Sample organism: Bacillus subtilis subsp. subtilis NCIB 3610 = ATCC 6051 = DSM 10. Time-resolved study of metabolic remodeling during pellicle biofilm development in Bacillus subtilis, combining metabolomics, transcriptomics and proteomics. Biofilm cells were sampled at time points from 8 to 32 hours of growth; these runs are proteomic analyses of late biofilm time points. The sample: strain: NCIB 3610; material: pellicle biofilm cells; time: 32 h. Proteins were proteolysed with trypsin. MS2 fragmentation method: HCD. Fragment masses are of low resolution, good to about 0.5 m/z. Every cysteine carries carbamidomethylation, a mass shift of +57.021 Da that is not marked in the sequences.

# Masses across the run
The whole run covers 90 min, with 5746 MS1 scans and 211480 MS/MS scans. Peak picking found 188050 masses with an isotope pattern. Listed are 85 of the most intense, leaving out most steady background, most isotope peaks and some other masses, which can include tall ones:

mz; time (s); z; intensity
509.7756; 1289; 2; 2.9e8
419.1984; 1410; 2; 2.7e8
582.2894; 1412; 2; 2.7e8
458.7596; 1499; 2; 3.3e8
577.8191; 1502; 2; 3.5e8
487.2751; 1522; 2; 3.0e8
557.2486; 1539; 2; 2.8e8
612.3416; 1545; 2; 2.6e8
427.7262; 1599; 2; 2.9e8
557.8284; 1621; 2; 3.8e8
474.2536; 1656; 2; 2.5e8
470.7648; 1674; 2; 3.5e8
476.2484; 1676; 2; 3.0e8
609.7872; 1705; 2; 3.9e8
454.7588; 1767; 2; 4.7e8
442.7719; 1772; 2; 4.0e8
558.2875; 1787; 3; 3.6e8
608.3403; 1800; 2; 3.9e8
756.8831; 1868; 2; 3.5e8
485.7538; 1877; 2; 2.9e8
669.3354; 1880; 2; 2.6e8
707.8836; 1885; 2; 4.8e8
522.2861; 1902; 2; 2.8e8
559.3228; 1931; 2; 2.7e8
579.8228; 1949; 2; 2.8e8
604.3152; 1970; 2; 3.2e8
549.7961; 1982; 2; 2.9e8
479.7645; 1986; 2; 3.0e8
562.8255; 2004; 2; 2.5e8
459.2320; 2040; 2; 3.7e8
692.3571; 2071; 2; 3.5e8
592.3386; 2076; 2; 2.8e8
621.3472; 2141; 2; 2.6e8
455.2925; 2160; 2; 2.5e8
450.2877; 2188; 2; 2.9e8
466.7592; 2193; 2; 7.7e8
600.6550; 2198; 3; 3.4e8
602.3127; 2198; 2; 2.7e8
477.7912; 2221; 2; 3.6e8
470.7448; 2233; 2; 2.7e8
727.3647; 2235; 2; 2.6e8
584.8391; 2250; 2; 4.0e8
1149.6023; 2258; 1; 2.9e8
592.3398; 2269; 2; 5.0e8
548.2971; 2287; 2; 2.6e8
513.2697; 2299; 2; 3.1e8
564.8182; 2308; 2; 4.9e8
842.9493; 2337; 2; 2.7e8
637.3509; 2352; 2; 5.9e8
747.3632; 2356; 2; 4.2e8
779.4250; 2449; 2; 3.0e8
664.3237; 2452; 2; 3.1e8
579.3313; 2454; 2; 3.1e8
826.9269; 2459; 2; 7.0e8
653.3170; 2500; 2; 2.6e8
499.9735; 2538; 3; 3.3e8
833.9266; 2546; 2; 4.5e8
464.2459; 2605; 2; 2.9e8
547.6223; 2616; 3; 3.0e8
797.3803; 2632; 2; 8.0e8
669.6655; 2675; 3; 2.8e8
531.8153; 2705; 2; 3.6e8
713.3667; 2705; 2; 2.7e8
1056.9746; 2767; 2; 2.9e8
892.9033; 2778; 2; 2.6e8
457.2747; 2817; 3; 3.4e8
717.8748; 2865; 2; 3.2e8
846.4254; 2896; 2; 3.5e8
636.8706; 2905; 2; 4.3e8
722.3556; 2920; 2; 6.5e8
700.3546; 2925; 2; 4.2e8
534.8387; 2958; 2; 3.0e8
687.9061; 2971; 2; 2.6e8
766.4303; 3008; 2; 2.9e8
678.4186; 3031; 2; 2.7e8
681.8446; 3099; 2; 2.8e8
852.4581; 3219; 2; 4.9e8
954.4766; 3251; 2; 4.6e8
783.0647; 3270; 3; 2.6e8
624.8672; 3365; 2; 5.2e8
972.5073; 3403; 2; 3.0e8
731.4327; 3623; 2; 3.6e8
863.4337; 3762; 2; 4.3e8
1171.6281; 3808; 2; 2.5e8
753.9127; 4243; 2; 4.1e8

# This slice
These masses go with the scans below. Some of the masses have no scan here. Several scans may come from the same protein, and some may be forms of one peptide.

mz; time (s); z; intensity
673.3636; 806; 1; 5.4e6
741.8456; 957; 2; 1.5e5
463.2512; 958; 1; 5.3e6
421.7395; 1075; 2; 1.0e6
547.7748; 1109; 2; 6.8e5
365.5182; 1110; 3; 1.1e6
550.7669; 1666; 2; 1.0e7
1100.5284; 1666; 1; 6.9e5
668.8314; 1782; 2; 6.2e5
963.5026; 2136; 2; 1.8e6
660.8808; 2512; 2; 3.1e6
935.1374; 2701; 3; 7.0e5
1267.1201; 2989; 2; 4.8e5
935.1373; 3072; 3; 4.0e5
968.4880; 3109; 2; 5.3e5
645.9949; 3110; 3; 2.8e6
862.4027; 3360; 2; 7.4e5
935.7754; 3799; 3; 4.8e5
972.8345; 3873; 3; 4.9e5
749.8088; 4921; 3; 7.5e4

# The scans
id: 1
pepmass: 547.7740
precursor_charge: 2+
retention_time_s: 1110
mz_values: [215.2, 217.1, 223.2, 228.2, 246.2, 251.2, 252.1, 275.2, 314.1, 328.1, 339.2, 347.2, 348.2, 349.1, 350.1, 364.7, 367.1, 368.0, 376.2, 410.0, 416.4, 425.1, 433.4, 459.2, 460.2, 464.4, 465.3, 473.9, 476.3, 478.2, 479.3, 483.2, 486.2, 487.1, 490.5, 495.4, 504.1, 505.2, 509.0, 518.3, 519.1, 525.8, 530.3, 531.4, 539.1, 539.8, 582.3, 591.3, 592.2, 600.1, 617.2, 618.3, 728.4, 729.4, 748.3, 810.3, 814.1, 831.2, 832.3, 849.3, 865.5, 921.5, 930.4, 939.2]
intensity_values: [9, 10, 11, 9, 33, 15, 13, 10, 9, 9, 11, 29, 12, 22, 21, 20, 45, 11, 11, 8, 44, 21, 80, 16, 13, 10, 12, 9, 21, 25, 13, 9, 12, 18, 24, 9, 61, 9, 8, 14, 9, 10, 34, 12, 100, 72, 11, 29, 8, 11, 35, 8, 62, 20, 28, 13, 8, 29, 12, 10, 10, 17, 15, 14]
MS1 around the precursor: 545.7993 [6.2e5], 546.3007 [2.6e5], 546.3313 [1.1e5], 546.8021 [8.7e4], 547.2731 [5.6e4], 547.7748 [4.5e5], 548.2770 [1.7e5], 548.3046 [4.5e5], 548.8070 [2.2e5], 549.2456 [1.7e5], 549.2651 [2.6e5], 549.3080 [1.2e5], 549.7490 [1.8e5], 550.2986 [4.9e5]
Sequence: DNHHIMTVK
Certainty: confident
Protein: Copper transport protein CutJ (cutJ, C0SP95)
Assigned peaks:
- 246.2: y2
- 339.2: a3
- 347.2: y3
- 349.1: b3-18
- 364.7: y6^2
- 367.1: b3
- 368.0: b3 13C
- 433.4: y7^2
- 478.2: y4
- 486.2: b4-18
- 487.1: b4-17
- 490.5: y8^2
- 504.1: b4
- 505.2: b4 13C
- 539.1: precursor-18^2
- 591.3: y5
- 592.2: y5 13C
- 617.2: b5
- 618.3: b5 13C
- 728.4: y6
- 729.4: y6 13C
- 748.3: b6
- 849.3: b7
- 865.5: y7
- 930.4: b8-18

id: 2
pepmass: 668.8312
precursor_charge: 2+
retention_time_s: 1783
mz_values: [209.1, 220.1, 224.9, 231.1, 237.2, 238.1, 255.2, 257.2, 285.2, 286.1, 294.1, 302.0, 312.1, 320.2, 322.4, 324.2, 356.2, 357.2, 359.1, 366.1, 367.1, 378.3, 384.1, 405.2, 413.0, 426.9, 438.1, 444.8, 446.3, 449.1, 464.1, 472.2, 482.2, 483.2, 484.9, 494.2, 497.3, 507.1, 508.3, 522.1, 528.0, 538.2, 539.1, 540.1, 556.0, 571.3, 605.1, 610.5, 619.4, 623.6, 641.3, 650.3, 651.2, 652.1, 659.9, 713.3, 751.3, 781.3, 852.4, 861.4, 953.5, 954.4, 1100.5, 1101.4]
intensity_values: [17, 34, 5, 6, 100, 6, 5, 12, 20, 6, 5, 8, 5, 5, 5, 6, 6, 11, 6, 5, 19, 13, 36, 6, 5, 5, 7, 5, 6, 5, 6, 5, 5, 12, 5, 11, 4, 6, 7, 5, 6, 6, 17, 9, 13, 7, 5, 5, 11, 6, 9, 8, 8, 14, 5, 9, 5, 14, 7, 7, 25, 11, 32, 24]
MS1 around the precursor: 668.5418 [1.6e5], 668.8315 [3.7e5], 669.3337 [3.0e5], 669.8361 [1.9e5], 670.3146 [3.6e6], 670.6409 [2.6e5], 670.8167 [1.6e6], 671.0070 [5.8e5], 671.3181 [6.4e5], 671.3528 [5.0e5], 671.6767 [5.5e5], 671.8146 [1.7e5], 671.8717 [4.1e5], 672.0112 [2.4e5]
Sequence: VHFTAIEGDGYK
Certainty: confident
Protein: Cold shock protein CspD (cspD, P51777)
Assigned peaks:
- 209.1: a2
- 237.2: b2
- 356.2: a3
- 366.1: b3-18
- 367.1: y3
- 384.1: b3
- 464.1: y4-18
- 482.2: y4
- 522.1: y5-17
- 538.2: b5-18
- 539.1: y5
- 556.0: b5
- 619.4: y11^2
- 641.3: a6
- 650.3: y6-18
- 781.3: y7
- 852.4: y8
- 953.5: y9
- 954.4: y9 13C
- 1100.5: y10
- 1101.4: y10 13C

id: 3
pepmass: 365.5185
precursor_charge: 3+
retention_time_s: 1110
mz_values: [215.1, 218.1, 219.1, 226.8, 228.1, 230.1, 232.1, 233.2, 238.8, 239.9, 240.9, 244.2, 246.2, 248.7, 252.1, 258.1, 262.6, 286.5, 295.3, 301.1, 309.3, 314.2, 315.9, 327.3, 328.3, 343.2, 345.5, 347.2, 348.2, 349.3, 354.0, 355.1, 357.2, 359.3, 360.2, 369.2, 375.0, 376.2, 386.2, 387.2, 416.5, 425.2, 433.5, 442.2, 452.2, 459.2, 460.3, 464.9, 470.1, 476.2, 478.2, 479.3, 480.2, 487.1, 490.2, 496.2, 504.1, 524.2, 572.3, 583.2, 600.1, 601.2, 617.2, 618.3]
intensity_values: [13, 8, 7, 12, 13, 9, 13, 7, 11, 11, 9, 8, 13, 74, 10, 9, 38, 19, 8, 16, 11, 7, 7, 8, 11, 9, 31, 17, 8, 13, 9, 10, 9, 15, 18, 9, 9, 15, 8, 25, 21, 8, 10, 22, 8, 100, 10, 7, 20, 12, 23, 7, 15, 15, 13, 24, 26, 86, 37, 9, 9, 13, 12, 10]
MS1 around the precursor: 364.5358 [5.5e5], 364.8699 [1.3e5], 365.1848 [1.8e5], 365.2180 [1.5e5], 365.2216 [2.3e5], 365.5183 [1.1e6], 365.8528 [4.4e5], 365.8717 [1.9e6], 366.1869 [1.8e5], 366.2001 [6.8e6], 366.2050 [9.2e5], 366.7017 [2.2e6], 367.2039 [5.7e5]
Same neutral mass as scan 1, in a different charge state and at about the same time. The peaks in common include scan 1's b4, b5, y2, y3, y4 and y7^2.
Sequence: DNHHIMTVK
Certainty: confident
Protein: Copper transport protein CutJ (cutJ, C0SP95)
Assigned peaks:
- 230.1: b2
- 239.9: y4^2
- 246.2: y2
- 309.3: b5^2
- 327.3: y8^3
- 347.2: y3
- 425.2: b7^2
- 433.5: y7^2
- 478.2: y4
- 479.3: y4 13C
- 504.1: b4
- 617.2: b5

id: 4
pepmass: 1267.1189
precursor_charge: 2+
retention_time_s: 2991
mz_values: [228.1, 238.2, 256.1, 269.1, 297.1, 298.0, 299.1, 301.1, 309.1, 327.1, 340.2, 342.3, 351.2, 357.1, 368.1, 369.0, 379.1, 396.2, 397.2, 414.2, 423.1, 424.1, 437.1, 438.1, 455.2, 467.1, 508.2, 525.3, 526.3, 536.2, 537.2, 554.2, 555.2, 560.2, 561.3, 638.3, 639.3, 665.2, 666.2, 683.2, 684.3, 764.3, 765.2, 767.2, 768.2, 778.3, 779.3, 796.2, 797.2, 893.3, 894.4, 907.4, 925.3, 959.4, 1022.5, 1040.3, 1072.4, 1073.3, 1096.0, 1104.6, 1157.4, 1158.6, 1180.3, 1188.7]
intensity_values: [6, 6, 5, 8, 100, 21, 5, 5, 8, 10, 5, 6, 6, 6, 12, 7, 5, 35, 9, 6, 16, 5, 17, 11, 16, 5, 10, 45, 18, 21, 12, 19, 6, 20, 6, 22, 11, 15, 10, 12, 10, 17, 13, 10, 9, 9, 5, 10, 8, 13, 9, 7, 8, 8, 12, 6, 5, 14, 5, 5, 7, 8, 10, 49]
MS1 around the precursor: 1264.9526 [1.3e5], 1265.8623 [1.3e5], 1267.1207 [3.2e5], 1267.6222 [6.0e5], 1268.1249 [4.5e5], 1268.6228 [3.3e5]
Sequence: SAPAQVEIEFNEPVEEGFHYIK
Certainty: confident
Protein: Copper transport protein CutJ (cutJ, C0SP95)
Assigned peaks:
- 228.1: a3
- 238.2: b3-18
- 256.1: b3
- 309.1: b4-18
- 327.1: b4
- 423.1: y3
- 424.1: y3 13C
- 437.1: b5-18
- 455.2: b5
- 536.2: b6-18
- 554.2: b6
- 555.2: b6 13C
- 560.2: y4
- 561.3: y4 13C
- 665.2: b7-18
- 683.2: b7
- 764.3: y6
- 778.3: b8-18
- 796.2: b8
- 893.3: y7
- 894.4: y7 13C
- 907.4: b9-18
- 925.3: b9
- 1022.5: y8
- 1072.4: b10

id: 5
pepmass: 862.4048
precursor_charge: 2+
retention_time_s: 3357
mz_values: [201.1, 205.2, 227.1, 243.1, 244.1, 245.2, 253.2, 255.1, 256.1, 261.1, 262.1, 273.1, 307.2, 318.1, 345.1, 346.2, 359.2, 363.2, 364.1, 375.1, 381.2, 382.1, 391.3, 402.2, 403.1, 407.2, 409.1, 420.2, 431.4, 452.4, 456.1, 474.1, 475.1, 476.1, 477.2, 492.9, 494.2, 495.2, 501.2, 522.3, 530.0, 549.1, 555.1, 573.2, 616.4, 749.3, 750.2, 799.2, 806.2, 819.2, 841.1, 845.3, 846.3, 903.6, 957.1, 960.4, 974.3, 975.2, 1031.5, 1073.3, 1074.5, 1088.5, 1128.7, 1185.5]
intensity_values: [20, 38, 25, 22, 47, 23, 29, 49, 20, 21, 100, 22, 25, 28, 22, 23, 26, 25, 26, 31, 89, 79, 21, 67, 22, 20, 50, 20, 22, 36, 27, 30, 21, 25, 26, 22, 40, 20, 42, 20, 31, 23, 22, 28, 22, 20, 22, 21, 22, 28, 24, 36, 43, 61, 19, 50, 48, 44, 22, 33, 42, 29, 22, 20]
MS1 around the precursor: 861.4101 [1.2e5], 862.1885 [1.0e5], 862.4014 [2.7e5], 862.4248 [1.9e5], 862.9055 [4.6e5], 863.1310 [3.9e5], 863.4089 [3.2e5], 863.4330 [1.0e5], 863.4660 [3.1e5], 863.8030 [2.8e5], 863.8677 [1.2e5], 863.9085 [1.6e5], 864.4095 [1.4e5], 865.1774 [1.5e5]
Sequence: GFGFIEVEGGDDVFVH
Certainty: confident
Protein: Cold shock protein CspD (cspD, P51777)
Assigned peaks:
- 244.1: b3-18
- 255.1: y2
- 262.1: b3
- 381.2: a4
- 402.2: y3
- 403.1: y3 13C
- 409.1: b4
- 494.2: a5
- 501.2: y4
- 522.3: b5
- 750.2: b7
- 845.3: y8
- 974.3: y9
- 1073.3: y10

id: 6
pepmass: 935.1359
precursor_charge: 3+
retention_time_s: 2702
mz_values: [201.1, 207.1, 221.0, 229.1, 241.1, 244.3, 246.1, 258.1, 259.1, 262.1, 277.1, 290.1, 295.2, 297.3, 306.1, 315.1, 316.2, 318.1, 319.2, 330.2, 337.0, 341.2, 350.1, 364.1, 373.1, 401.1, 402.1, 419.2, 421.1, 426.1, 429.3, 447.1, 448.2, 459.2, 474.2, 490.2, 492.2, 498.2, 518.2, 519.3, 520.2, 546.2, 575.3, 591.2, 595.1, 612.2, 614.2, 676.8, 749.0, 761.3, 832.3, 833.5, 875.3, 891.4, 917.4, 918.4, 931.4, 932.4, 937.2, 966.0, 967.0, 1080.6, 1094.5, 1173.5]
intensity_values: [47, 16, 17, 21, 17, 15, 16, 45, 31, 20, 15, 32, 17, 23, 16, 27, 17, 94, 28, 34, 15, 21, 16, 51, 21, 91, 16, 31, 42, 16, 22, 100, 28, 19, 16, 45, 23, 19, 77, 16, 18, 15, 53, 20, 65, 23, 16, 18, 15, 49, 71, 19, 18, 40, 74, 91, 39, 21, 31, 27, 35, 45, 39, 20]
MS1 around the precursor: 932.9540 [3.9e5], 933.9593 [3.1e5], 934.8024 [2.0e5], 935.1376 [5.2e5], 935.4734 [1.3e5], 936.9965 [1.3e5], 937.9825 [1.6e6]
Sequence: SLEEGQEVSFEIVEGNRGPQASNVVK at M+1
Certainty: unlikely
Next best: SLEEGQEVSFEIVEGN[Deamidated]RGPQASNVVK - unlikely
Protein: Cold shock protein CspD (cspD, P51777), if the peptide is right
Assigned peaks under the best match:
- 201.1: b2
- 246.1: y2
- 330.2: b3
- 459.2: y4 or b4
- 498.2: b5-18
- 546.2: y5
- 966.0: y18^2

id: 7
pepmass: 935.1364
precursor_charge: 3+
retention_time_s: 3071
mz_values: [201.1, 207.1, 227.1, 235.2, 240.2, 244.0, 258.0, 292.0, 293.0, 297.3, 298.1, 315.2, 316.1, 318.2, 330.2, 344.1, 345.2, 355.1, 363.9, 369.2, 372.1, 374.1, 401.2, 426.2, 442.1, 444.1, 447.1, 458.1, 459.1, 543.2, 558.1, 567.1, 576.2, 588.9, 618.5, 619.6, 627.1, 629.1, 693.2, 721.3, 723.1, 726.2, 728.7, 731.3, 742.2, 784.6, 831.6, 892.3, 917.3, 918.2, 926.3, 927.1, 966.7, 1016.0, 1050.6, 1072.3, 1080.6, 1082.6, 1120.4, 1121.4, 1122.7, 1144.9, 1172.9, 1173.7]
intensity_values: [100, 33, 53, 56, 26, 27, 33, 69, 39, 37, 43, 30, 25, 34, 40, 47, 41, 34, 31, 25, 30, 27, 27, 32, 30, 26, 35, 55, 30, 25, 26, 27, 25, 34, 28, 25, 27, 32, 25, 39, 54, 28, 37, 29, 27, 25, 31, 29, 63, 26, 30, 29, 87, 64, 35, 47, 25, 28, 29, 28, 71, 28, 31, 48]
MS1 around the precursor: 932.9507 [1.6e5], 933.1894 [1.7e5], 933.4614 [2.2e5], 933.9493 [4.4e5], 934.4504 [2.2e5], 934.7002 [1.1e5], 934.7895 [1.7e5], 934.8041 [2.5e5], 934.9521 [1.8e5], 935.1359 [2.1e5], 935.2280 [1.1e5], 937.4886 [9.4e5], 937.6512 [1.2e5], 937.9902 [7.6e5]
Sequence: SLEEGQEVSFEIVEGNRGPQASN[Deamidated]VVK
Certainty: likely
Next best: SLEEGQEVSFEIVEGN[Deamidated]RGPQASNVVK - unlikely
These differ only in where the modification sits.
Protein: Cold shock protein CspD (cspD, P51777)
Assigned peaks under the best match:
- 201.1: b2
- 330.2: b3
- 618.5: y6 or b11^2
- 728.7: y14^2
- 966.7: y18^2
- 1016.0: y19^2
- 1080.6: y20^2
- 1120.4: b21-18^2 or b21-17^2
- 1144.9: y21^2
- 1172.9: b22^2 or y22^2

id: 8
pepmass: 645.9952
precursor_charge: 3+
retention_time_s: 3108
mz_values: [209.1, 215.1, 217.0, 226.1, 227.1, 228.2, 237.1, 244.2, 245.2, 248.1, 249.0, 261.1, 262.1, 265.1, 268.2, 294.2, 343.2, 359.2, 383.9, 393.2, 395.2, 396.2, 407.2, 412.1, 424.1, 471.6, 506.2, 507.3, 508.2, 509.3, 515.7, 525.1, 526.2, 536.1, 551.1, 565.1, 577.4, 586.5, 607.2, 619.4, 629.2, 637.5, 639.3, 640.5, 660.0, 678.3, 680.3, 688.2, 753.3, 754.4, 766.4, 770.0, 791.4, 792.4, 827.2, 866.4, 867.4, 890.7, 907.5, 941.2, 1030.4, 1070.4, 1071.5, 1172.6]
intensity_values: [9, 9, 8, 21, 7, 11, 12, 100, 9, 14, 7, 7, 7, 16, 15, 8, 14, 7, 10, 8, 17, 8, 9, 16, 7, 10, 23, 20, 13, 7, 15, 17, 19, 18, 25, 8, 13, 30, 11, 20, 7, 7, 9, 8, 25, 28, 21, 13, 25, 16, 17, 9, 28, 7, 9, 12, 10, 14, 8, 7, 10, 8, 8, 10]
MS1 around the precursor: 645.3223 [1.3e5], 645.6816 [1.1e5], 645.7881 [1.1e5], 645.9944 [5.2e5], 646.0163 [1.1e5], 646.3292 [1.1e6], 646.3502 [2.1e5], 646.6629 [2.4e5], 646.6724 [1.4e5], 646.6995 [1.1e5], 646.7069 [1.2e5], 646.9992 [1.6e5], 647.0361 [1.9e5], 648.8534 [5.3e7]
Sequence: VHGLTGDFNEINIMFTK
Certainty: confident
Protein: Copper transport protein CutJ (cutJ, C0SP95)
Assigned peaks:
- 209.1: a2
- 237.1: b2
- 248.1: y2
- 294.2: b3
- 395.2: y3
- 407.2: b4
- 526.2: y4
- 565.1: b6
- 639.3: y5
- 680.3: b7
- 753.3: y6
- 827.2: b8
- 866.4: y7
- 1070.4: b10

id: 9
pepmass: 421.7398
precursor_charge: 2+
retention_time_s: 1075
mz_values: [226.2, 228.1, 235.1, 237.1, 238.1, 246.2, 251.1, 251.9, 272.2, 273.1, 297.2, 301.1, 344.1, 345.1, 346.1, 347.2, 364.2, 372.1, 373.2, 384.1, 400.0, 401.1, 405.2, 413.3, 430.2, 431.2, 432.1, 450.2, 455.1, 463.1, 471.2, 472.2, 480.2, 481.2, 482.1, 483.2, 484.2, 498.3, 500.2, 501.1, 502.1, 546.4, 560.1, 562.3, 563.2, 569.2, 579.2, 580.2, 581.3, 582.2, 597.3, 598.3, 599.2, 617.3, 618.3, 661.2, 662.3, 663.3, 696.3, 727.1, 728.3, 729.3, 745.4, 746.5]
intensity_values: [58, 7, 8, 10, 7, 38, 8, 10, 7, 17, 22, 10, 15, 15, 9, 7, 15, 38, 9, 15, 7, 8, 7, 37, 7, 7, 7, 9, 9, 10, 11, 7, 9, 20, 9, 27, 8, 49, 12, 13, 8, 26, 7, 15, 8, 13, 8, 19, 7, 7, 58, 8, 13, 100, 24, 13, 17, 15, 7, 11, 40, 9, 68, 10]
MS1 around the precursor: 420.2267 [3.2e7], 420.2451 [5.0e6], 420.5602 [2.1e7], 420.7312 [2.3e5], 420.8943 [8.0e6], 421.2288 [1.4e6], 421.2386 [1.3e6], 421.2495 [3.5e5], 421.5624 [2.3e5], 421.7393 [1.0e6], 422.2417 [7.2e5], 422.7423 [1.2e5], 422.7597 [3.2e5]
Sequence: PQASNVVK
Certainty: confident
Protein: Cold shock protein CspD (cspD, P51777)
Assigned peaks:
- 226.2: b2
- 228.1: y2-18
- 246.2: y2
- 297.2: b3
- 384.1: b4
- 480.2: b5-18
- 481.2: b5-17
- 482.1: b5-17 13C
- 498.3: b5
- 546.4: y5
- 579.2: b6-18
- 580.2: b6-17
- 581.3: b6-17 13C
- 597.3: b6
- 598.3: b6 13C
- 617.3: y6
- 618.3: y6 13C
- 696.3: b7
- 745.4: y7
- 746.5: y7 13C

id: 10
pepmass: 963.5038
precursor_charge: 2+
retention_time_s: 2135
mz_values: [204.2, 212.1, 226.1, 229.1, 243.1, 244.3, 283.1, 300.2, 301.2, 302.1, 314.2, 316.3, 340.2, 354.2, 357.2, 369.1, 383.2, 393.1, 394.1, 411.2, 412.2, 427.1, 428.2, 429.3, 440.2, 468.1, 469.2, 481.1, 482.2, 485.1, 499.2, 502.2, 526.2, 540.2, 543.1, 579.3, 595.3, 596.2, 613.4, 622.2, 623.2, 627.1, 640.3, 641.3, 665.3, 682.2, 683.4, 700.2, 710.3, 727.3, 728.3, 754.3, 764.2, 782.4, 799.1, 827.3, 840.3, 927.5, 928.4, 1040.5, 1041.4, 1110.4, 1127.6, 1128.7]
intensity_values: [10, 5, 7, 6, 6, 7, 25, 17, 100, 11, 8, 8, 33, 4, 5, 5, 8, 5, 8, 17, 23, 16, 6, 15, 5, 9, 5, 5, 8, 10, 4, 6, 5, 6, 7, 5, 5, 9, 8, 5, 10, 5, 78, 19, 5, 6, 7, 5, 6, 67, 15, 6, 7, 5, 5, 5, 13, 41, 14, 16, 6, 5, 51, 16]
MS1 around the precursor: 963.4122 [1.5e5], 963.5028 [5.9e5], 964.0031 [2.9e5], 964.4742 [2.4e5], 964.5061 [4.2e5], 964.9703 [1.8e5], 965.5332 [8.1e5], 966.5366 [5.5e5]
Sequence: AIENGQSVSLSISPNQPGK
Certainty: confident
Protein: Copper transport protein CutJ (cutJ, C0SP95)
Assigned peaks:
- 204.2: y2
- 283.1: y3-18
- 301.2: y3
- 314.2: b3
- 411.2: b4-17 or y4-18
- 412.2: y4-17
- 429.3: y4
- 468.1: b5-17
- 485.1: b5
- 526.2: y5-17
- 543.1: y5
- 595.3: b6-18
- 596.2: b6-17
- 613.4: b6
- 623.2: y6-17
- 640.3: y6
- 641.3: y6 13C
- 682.2: b7-18
- 683.4: b7-17
- 700.2: b7
- 710.3: y7-17
- 727.3: y7
- 728.3: y7 13C
- 782.4: b8-17
- 840.3: y8
- 927.5: y9
- 928.4: y9 13C
- 1040.5: y10
- 1041.4: y10 13C
- 1110.4: y11-17
- 1127.6: y11
- 1128.7: y11 13C

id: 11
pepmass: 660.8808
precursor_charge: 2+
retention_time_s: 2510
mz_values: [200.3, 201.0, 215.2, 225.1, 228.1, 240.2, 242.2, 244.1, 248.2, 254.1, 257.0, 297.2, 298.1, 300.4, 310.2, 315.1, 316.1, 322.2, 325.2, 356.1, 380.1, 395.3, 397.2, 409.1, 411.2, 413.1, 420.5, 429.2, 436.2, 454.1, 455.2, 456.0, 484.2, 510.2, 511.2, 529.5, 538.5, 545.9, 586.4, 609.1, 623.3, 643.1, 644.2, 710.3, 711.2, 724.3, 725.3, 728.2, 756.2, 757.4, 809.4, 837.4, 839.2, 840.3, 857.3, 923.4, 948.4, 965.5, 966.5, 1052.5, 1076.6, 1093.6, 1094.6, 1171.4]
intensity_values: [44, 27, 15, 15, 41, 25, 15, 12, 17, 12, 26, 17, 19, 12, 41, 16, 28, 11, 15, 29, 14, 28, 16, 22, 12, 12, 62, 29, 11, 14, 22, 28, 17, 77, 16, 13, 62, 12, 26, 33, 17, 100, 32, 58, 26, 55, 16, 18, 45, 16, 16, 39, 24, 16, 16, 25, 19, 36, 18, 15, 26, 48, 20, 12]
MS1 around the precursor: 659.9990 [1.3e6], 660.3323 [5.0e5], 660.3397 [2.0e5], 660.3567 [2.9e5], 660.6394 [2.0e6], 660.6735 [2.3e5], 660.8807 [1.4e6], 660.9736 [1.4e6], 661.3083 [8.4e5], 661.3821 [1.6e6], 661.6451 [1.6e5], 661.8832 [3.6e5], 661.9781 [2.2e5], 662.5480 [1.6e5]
Sequence: NIQQITLTVYK
Certainty: confident
Protein: Copper transport protein CutJ (cutJ, C0SP95)
Assigned peaks:
- 228.1: b2
- 310.2: y2
- 356.1: b3
- 409.1: y3
- 484.2: b4
- 510.2: y4
- 511.2: y4 13C
- 623.3: y5
- 724.3: y6
- 725.3: y6 13C
- 837.4: y7
- 965.5: y8
- 966.5: y8 13C
- 1093.6: y9
- 1094.6: y9 13C

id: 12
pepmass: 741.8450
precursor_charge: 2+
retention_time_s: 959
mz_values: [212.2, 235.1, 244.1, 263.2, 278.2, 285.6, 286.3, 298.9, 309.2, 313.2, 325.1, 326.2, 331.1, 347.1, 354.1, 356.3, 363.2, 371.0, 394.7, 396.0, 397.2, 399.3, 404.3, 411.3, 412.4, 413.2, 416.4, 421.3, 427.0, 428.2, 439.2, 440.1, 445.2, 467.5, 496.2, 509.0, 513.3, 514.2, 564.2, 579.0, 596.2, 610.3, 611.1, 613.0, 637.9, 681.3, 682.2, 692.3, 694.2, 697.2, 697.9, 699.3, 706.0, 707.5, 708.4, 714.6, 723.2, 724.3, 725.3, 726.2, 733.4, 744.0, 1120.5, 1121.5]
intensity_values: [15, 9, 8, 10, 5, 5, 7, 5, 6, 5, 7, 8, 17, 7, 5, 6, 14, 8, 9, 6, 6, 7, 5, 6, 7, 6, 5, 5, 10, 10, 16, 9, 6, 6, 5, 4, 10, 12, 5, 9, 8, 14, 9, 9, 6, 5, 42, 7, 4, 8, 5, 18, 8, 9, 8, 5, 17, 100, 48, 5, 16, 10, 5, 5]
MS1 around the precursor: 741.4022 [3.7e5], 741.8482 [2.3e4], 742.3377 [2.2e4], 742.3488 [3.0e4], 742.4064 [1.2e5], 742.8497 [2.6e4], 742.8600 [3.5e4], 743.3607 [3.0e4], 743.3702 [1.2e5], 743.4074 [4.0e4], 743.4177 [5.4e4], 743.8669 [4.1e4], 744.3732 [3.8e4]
Sequence: VYNSNGDRVDTDK
Certainty: possible
Protein: Copper transport protein CutJ (cutJ, C0SP95), if the peptide is right
Assigned peaks:
- 235.1: a2
- 244.1: y2-18
- 263.2: b2
- 363.2: y3
- 611.1: y11^2
- 692.3: y12^2
- 1120.5: b10

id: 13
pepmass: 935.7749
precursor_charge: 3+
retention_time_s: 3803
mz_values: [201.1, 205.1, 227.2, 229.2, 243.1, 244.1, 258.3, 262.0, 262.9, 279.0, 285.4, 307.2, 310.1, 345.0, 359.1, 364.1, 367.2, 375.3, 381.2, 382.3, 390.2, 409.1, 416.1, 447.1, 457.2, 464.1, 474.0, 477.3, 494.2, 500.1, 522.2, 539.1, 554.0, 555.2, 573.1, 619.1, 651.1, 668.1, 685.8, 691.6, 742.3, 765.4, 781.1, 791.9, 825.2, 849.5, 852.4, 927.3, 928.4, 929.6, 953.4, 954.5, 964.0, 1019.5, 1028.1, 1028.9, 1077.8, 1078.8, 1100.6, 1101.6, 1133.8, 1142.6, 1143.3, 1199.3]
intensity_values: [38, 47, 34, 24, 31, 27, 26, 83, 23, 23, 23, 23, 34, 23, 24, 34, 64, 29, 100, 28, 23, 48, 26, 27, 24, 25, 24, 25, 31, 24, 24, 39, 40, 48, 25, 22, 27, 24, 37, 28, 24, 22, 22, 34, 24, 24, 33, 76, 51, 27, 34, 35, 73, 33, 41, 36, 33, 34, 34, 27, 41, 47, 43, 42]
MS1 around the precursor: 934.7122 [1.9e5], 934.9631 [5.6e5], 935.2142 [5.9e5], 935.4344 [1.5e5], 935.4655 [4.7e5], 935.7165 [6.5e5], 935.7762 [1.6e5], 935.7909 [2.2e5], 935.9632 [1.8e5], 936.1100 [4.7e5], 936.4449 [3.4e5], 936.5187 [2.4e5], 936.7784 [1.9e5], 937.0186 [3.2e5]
Against scan 5, the neutral mass is about 1081.51 Da heavier. Shared peaks include scan 5's b3, b4 and b5.
Sequence: GFGFIEVEGGDDVFVHFTAIEGDGYK
Certainty: confident
Protein: Cold shock protein CspD (cspD, P51777)
Assigned peaks:
- 205.1: b2
- 262.0: b3
- 310.1: y2
- 367.2: y3
- 409.1: b4
- 464.1: y4-18
- 477.3: y9^2
- 522.2: b5
- 539.1: y5
- 742.3: y13^2
- 791.9: y14^2
- 849.5: y15^2
- 852.4: y8
- 927.3: b17^2
- 953.4: y9
- 964.0: y18^2
- 1077.8: y20^2
- 1100.6: y10
- 1101.6: y10 13C
- 1142.6: y21^2
- 1199.3: y22^2

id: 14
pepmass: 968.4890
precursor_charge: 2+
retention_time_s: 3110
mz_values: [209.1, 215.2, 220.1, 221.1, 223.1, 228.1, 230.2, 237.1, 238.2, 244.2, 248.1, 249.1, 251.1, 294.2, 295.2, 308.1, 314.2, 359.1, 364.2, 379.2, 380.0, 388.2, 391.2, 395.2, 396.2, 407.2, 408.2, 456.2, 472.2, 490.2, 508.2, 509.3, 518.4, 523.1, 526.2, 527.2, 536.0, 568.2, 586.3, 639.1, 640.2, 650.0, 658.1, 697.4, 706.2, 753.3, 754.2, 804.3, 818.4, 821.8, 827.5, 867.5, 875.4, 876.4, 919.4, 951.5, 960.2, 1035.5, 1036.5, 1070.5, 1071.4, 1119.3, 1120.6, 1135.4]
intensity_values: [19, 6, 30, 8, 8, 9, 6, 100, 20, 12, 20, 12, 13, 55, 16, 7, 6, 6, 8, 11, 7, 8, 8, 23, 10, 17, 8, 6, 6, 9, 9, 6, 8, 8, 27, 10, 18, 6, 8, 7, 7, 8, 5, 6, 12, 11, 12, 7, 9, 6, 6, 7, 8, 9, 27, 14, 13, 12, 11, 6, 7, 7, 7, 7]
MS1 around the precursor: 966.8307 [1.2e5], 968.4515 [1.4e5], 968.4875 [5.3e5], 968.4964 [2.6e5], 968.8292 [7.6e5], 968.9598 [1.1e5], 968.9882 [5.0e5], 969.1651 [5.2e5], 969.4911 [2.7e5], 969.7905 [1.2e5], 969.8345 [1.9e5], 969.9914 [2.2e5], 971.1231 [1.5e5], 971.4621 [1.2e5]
Same neutral mass as scan 8, at another charge and at about the same time. Shared peaks include scan 8's b3, b4, b8, b10, y2, y3, y4 and y6.
Sequence: VHGLTGDFNEINIMFTK
Certainty: confident
Protein: Copper transport protein CutJ (cutJ, C0SP95)
Assigned peaks:
- 209.1: a2
- 220.1: b2-17
- 230.2: y2-18
- 237.1: b2
- 248.1: y2
- 294.2: b3
- 379.2: a4
- 395.2: y3
- 407.2: b4
- 490.2: b5-18
- 508.2: b5 or y4-18
- 526.2: y4
- 527.2: y4 13C
- 753.3: y6
- 827.5: b8
- 919.4: y16^2
- 1070.5: b10

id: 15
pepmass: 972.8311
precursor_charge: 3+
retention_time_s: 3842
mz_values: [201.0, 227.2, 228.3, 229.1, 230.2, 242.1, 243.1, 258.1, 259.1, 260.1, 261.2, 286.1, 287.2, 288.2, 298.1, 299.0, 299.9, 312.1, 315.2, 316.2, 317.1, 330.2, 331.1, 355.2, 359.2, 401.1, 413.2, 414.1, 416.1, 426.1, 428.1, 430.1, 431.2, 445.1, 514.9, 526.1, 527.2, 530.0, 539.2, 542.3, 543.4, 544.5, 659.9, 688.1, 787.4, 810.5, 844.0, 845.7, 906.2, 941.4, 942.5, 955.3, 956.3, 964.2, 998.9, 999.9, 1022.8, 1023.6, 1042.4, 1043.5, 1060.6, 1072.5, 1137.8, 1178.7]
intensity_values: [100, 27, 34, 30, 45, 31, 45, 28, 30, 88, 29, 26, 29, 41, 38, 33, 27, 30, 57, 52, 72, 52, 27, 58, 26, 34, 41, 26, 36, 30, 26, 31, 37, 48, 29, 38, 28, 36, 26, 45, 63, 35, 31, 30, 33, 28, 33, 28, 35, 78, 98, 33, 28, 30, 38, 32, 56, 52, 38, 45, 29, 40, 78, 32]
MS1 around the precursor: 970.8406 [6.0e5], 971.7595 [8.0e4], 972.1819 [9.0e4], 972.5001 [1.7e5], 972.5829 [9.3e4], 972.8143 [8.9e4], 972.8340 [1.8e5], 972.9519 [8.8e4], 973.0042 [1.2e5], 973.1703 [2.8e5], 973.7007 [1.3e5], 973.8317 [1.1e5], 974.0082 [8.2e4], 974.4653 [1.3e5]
Sequence: SLEEGQEVSFEIVEGNRGPQASN[Deamidated]VVKL
Certainty: unlikely
Next best: SLEEGQEVSFEIVEGNRGPQASNVVKL at M+1 - unlikely
Protein: Cold shock protein CspD (cspD, P51777), if the peptide is right
Assigned peaks under the best match:
- 201.0: b2
- 260.1: y2
- 287.2: y5^2
- 312.1: b3-18
- 330.2: b3
- 359.2: y3
- 906.2: y17^2 or y25^3
- 1022.8: y19^2
- 1072.5: y20^2

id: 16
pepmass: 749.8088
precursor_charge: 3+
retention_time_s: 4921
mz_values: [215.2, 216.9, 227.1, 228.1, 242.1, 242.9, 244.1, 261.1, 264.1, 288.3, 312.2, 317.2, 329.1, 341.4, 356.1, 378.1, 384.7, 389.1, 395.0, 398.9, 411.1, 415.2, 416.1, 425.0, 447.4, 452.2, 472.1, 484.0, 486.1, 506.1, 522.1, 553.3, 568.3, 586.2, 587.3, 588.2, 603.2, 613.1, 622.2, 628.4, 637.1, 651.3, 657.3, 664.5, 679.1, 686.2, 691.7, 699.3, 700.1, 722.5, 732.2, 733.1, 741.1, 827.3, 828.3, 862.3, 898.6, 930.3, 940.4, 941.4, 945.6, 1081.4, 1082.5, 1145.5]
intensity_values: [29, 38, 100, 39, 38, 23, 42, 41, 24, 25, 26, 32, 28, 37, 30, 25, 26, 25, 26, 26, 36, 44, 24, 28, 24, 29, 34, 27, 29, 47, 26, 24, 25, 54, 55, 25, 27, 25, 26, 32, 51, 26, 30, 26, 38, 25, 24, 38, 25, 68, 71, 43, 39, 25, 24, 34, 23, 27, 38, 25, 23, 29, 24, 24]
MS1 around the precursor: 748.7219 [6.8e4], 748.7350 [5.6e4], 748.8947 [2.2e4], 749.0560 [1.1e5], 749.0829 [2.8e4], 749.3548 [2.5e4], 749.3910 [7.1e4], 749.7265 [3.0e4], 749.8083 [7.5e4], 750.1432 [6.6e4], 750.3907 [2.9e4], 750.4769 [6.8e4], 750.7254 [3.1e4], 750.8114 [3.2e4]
Sequence: ILTGSIAALGLALLLQLPIQTK
Certainty: probable
Protein: Copper transport protein CutJ (cutJ, C0SP95)
Assigned peaks:
- 227.1: b2
- 472.1: b5
- 506.1: b11^2
- 586.2: y5
- 699.3: y6
- 827.3: y7
- 940.4: y8
- 941.4: y8 13C
- 1081.4: b12
- 1082.5: b12 13C

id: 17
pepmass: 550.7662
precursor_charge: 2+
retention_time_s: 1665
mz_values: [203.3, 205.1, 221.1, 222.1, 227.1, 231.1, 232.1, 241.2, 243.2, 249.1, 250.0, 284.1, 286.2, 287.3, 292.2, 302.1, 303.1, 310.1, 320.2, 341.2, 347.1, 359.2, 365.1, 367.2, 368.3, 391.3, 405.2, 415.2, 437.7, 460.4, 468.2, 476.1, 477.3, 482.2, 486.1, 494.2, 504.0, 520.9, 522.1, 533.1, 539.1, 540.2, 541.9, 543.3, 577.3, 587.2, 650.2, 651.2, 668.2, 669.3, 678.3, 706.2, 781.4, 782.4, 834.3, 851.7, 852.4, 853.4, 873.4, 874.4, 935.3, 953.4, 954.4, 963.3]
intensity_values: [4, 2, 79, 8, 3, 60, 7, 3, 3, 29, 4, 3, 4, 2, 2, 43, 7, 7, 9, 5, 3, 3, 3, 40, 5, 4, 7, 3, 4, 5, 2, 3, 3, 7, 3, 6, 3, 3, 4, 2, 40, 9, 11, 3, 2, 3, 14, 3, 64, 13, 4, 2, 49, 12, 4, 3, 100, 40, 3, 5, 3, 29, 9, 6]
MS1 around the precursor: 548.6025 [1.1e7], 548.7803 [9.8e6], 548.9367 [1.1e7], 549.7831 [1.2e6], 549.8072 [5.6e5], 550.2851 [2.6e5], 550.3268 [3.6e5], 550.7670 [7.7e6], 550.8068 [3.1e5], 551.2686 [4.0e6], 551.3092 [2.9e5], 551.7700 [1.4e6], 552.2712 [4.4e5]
Relative to scan 2, this peptide measures about 236.13 Da lighter. Recurring here: that scan's y3, y4, y5, y7, y8 and y9. Moved by the same mass: that scan's b5 to 320.2 (b3 here).
Sequence: FTAIEGDGYK
Certainty: confident
Protein: Cold shock protein CspD (cspD, P51777)
Assigned peaks:
- 221.1: a2
- 231.1: b2-18
- 249.1: b2
- 302.1: b3-18
- 310.1: y2
- 320.2: b3
- 367.2: y3
- 368.3: y3 13C
- 405.2: a4
- 415.2: b4-18
- 482.2: y4
- 539.1: y5
- 540.2: y5 13C
- 541.9: precursor-18^2
- 650.2: y6-18
- 668.2: y6
- 669.3: y6 13C
- 781.4: y7
- 782.4: y7 13C
- 834.3: y8-18
- 852.4: y8
- 853.4: y8 13C
- 953.4: y9
- 954.4: b9

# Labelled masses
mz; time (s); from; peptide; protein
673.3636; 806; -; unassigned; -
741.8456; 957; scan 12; VYNSNGDRVDTDK (uncertain); cutJ, if the peptide is right
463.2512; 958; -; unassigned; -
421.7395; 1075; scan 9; PQASNVVK; cspD
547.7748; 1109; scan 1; DNHHIMTVK; cutJ
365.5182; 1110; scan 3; DNHHIMTVK; cutJ
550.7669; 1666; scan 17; FTAIEGDGYK; cspD
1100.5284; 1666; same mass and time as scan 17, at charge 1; FTAIEGDGYK; cspD
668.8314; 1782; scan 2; VHFTAIEGDGYK; cspD
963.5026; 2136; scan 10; AIENGQSVSLSISPNQPGK; cutJ
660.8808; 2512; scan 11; NIQQITLTVYK; cutJ
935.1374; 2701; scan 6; SLEEGQEVSFEIVEGNRGPQASNVVK at M+1 (only a guess); cspD, if the peptide is right
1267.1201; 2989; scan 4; SAPAQVEIEFNEPVEEGFHYIK; cutJ
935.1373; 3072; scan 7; SLEEGQEVSFEIVEGNRGPQASN[Deamidated]VVK (site uncertain); cspD
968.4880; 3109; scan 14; VHGLTGDFNEINIMFTK; cutJ
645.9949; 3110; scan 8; VHGLTGDFNEINIMFTK; cutJ
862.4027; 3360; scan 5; GFGFIEVEGGDDVFVH; cspD
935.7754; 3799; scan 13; GFGFIEVEGGDDVFVHFTAIEGDGYK; cspD
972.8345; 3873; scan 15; SLEEGQEVSFEIVEGNRGPQASN[Deamidated]VVKL (only a guess); cspD, if the peptide is right
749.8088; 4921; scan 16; ILTGSIAALGLALLLQLPIQTK; cutJ

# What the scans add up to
- Scans 1, 3, 4, 8, 10, 11, 14 and 16: 6 peptides of Copper transport protein CutJ (cutJ, C0SP95). These scans cover residues 40-61, 80-88, 180-201, 439-457, 474-484 and 523-539 of its 541 residues. Scan 12 may belong here too.
- Scans 2, 5, 7, 9, 13 and 17: 6 peptides of Cold shock protein CspD (cspD, P51777). These scans cover residues 14-65 of its 66 residues. Scans 6 and 15 may belong here too.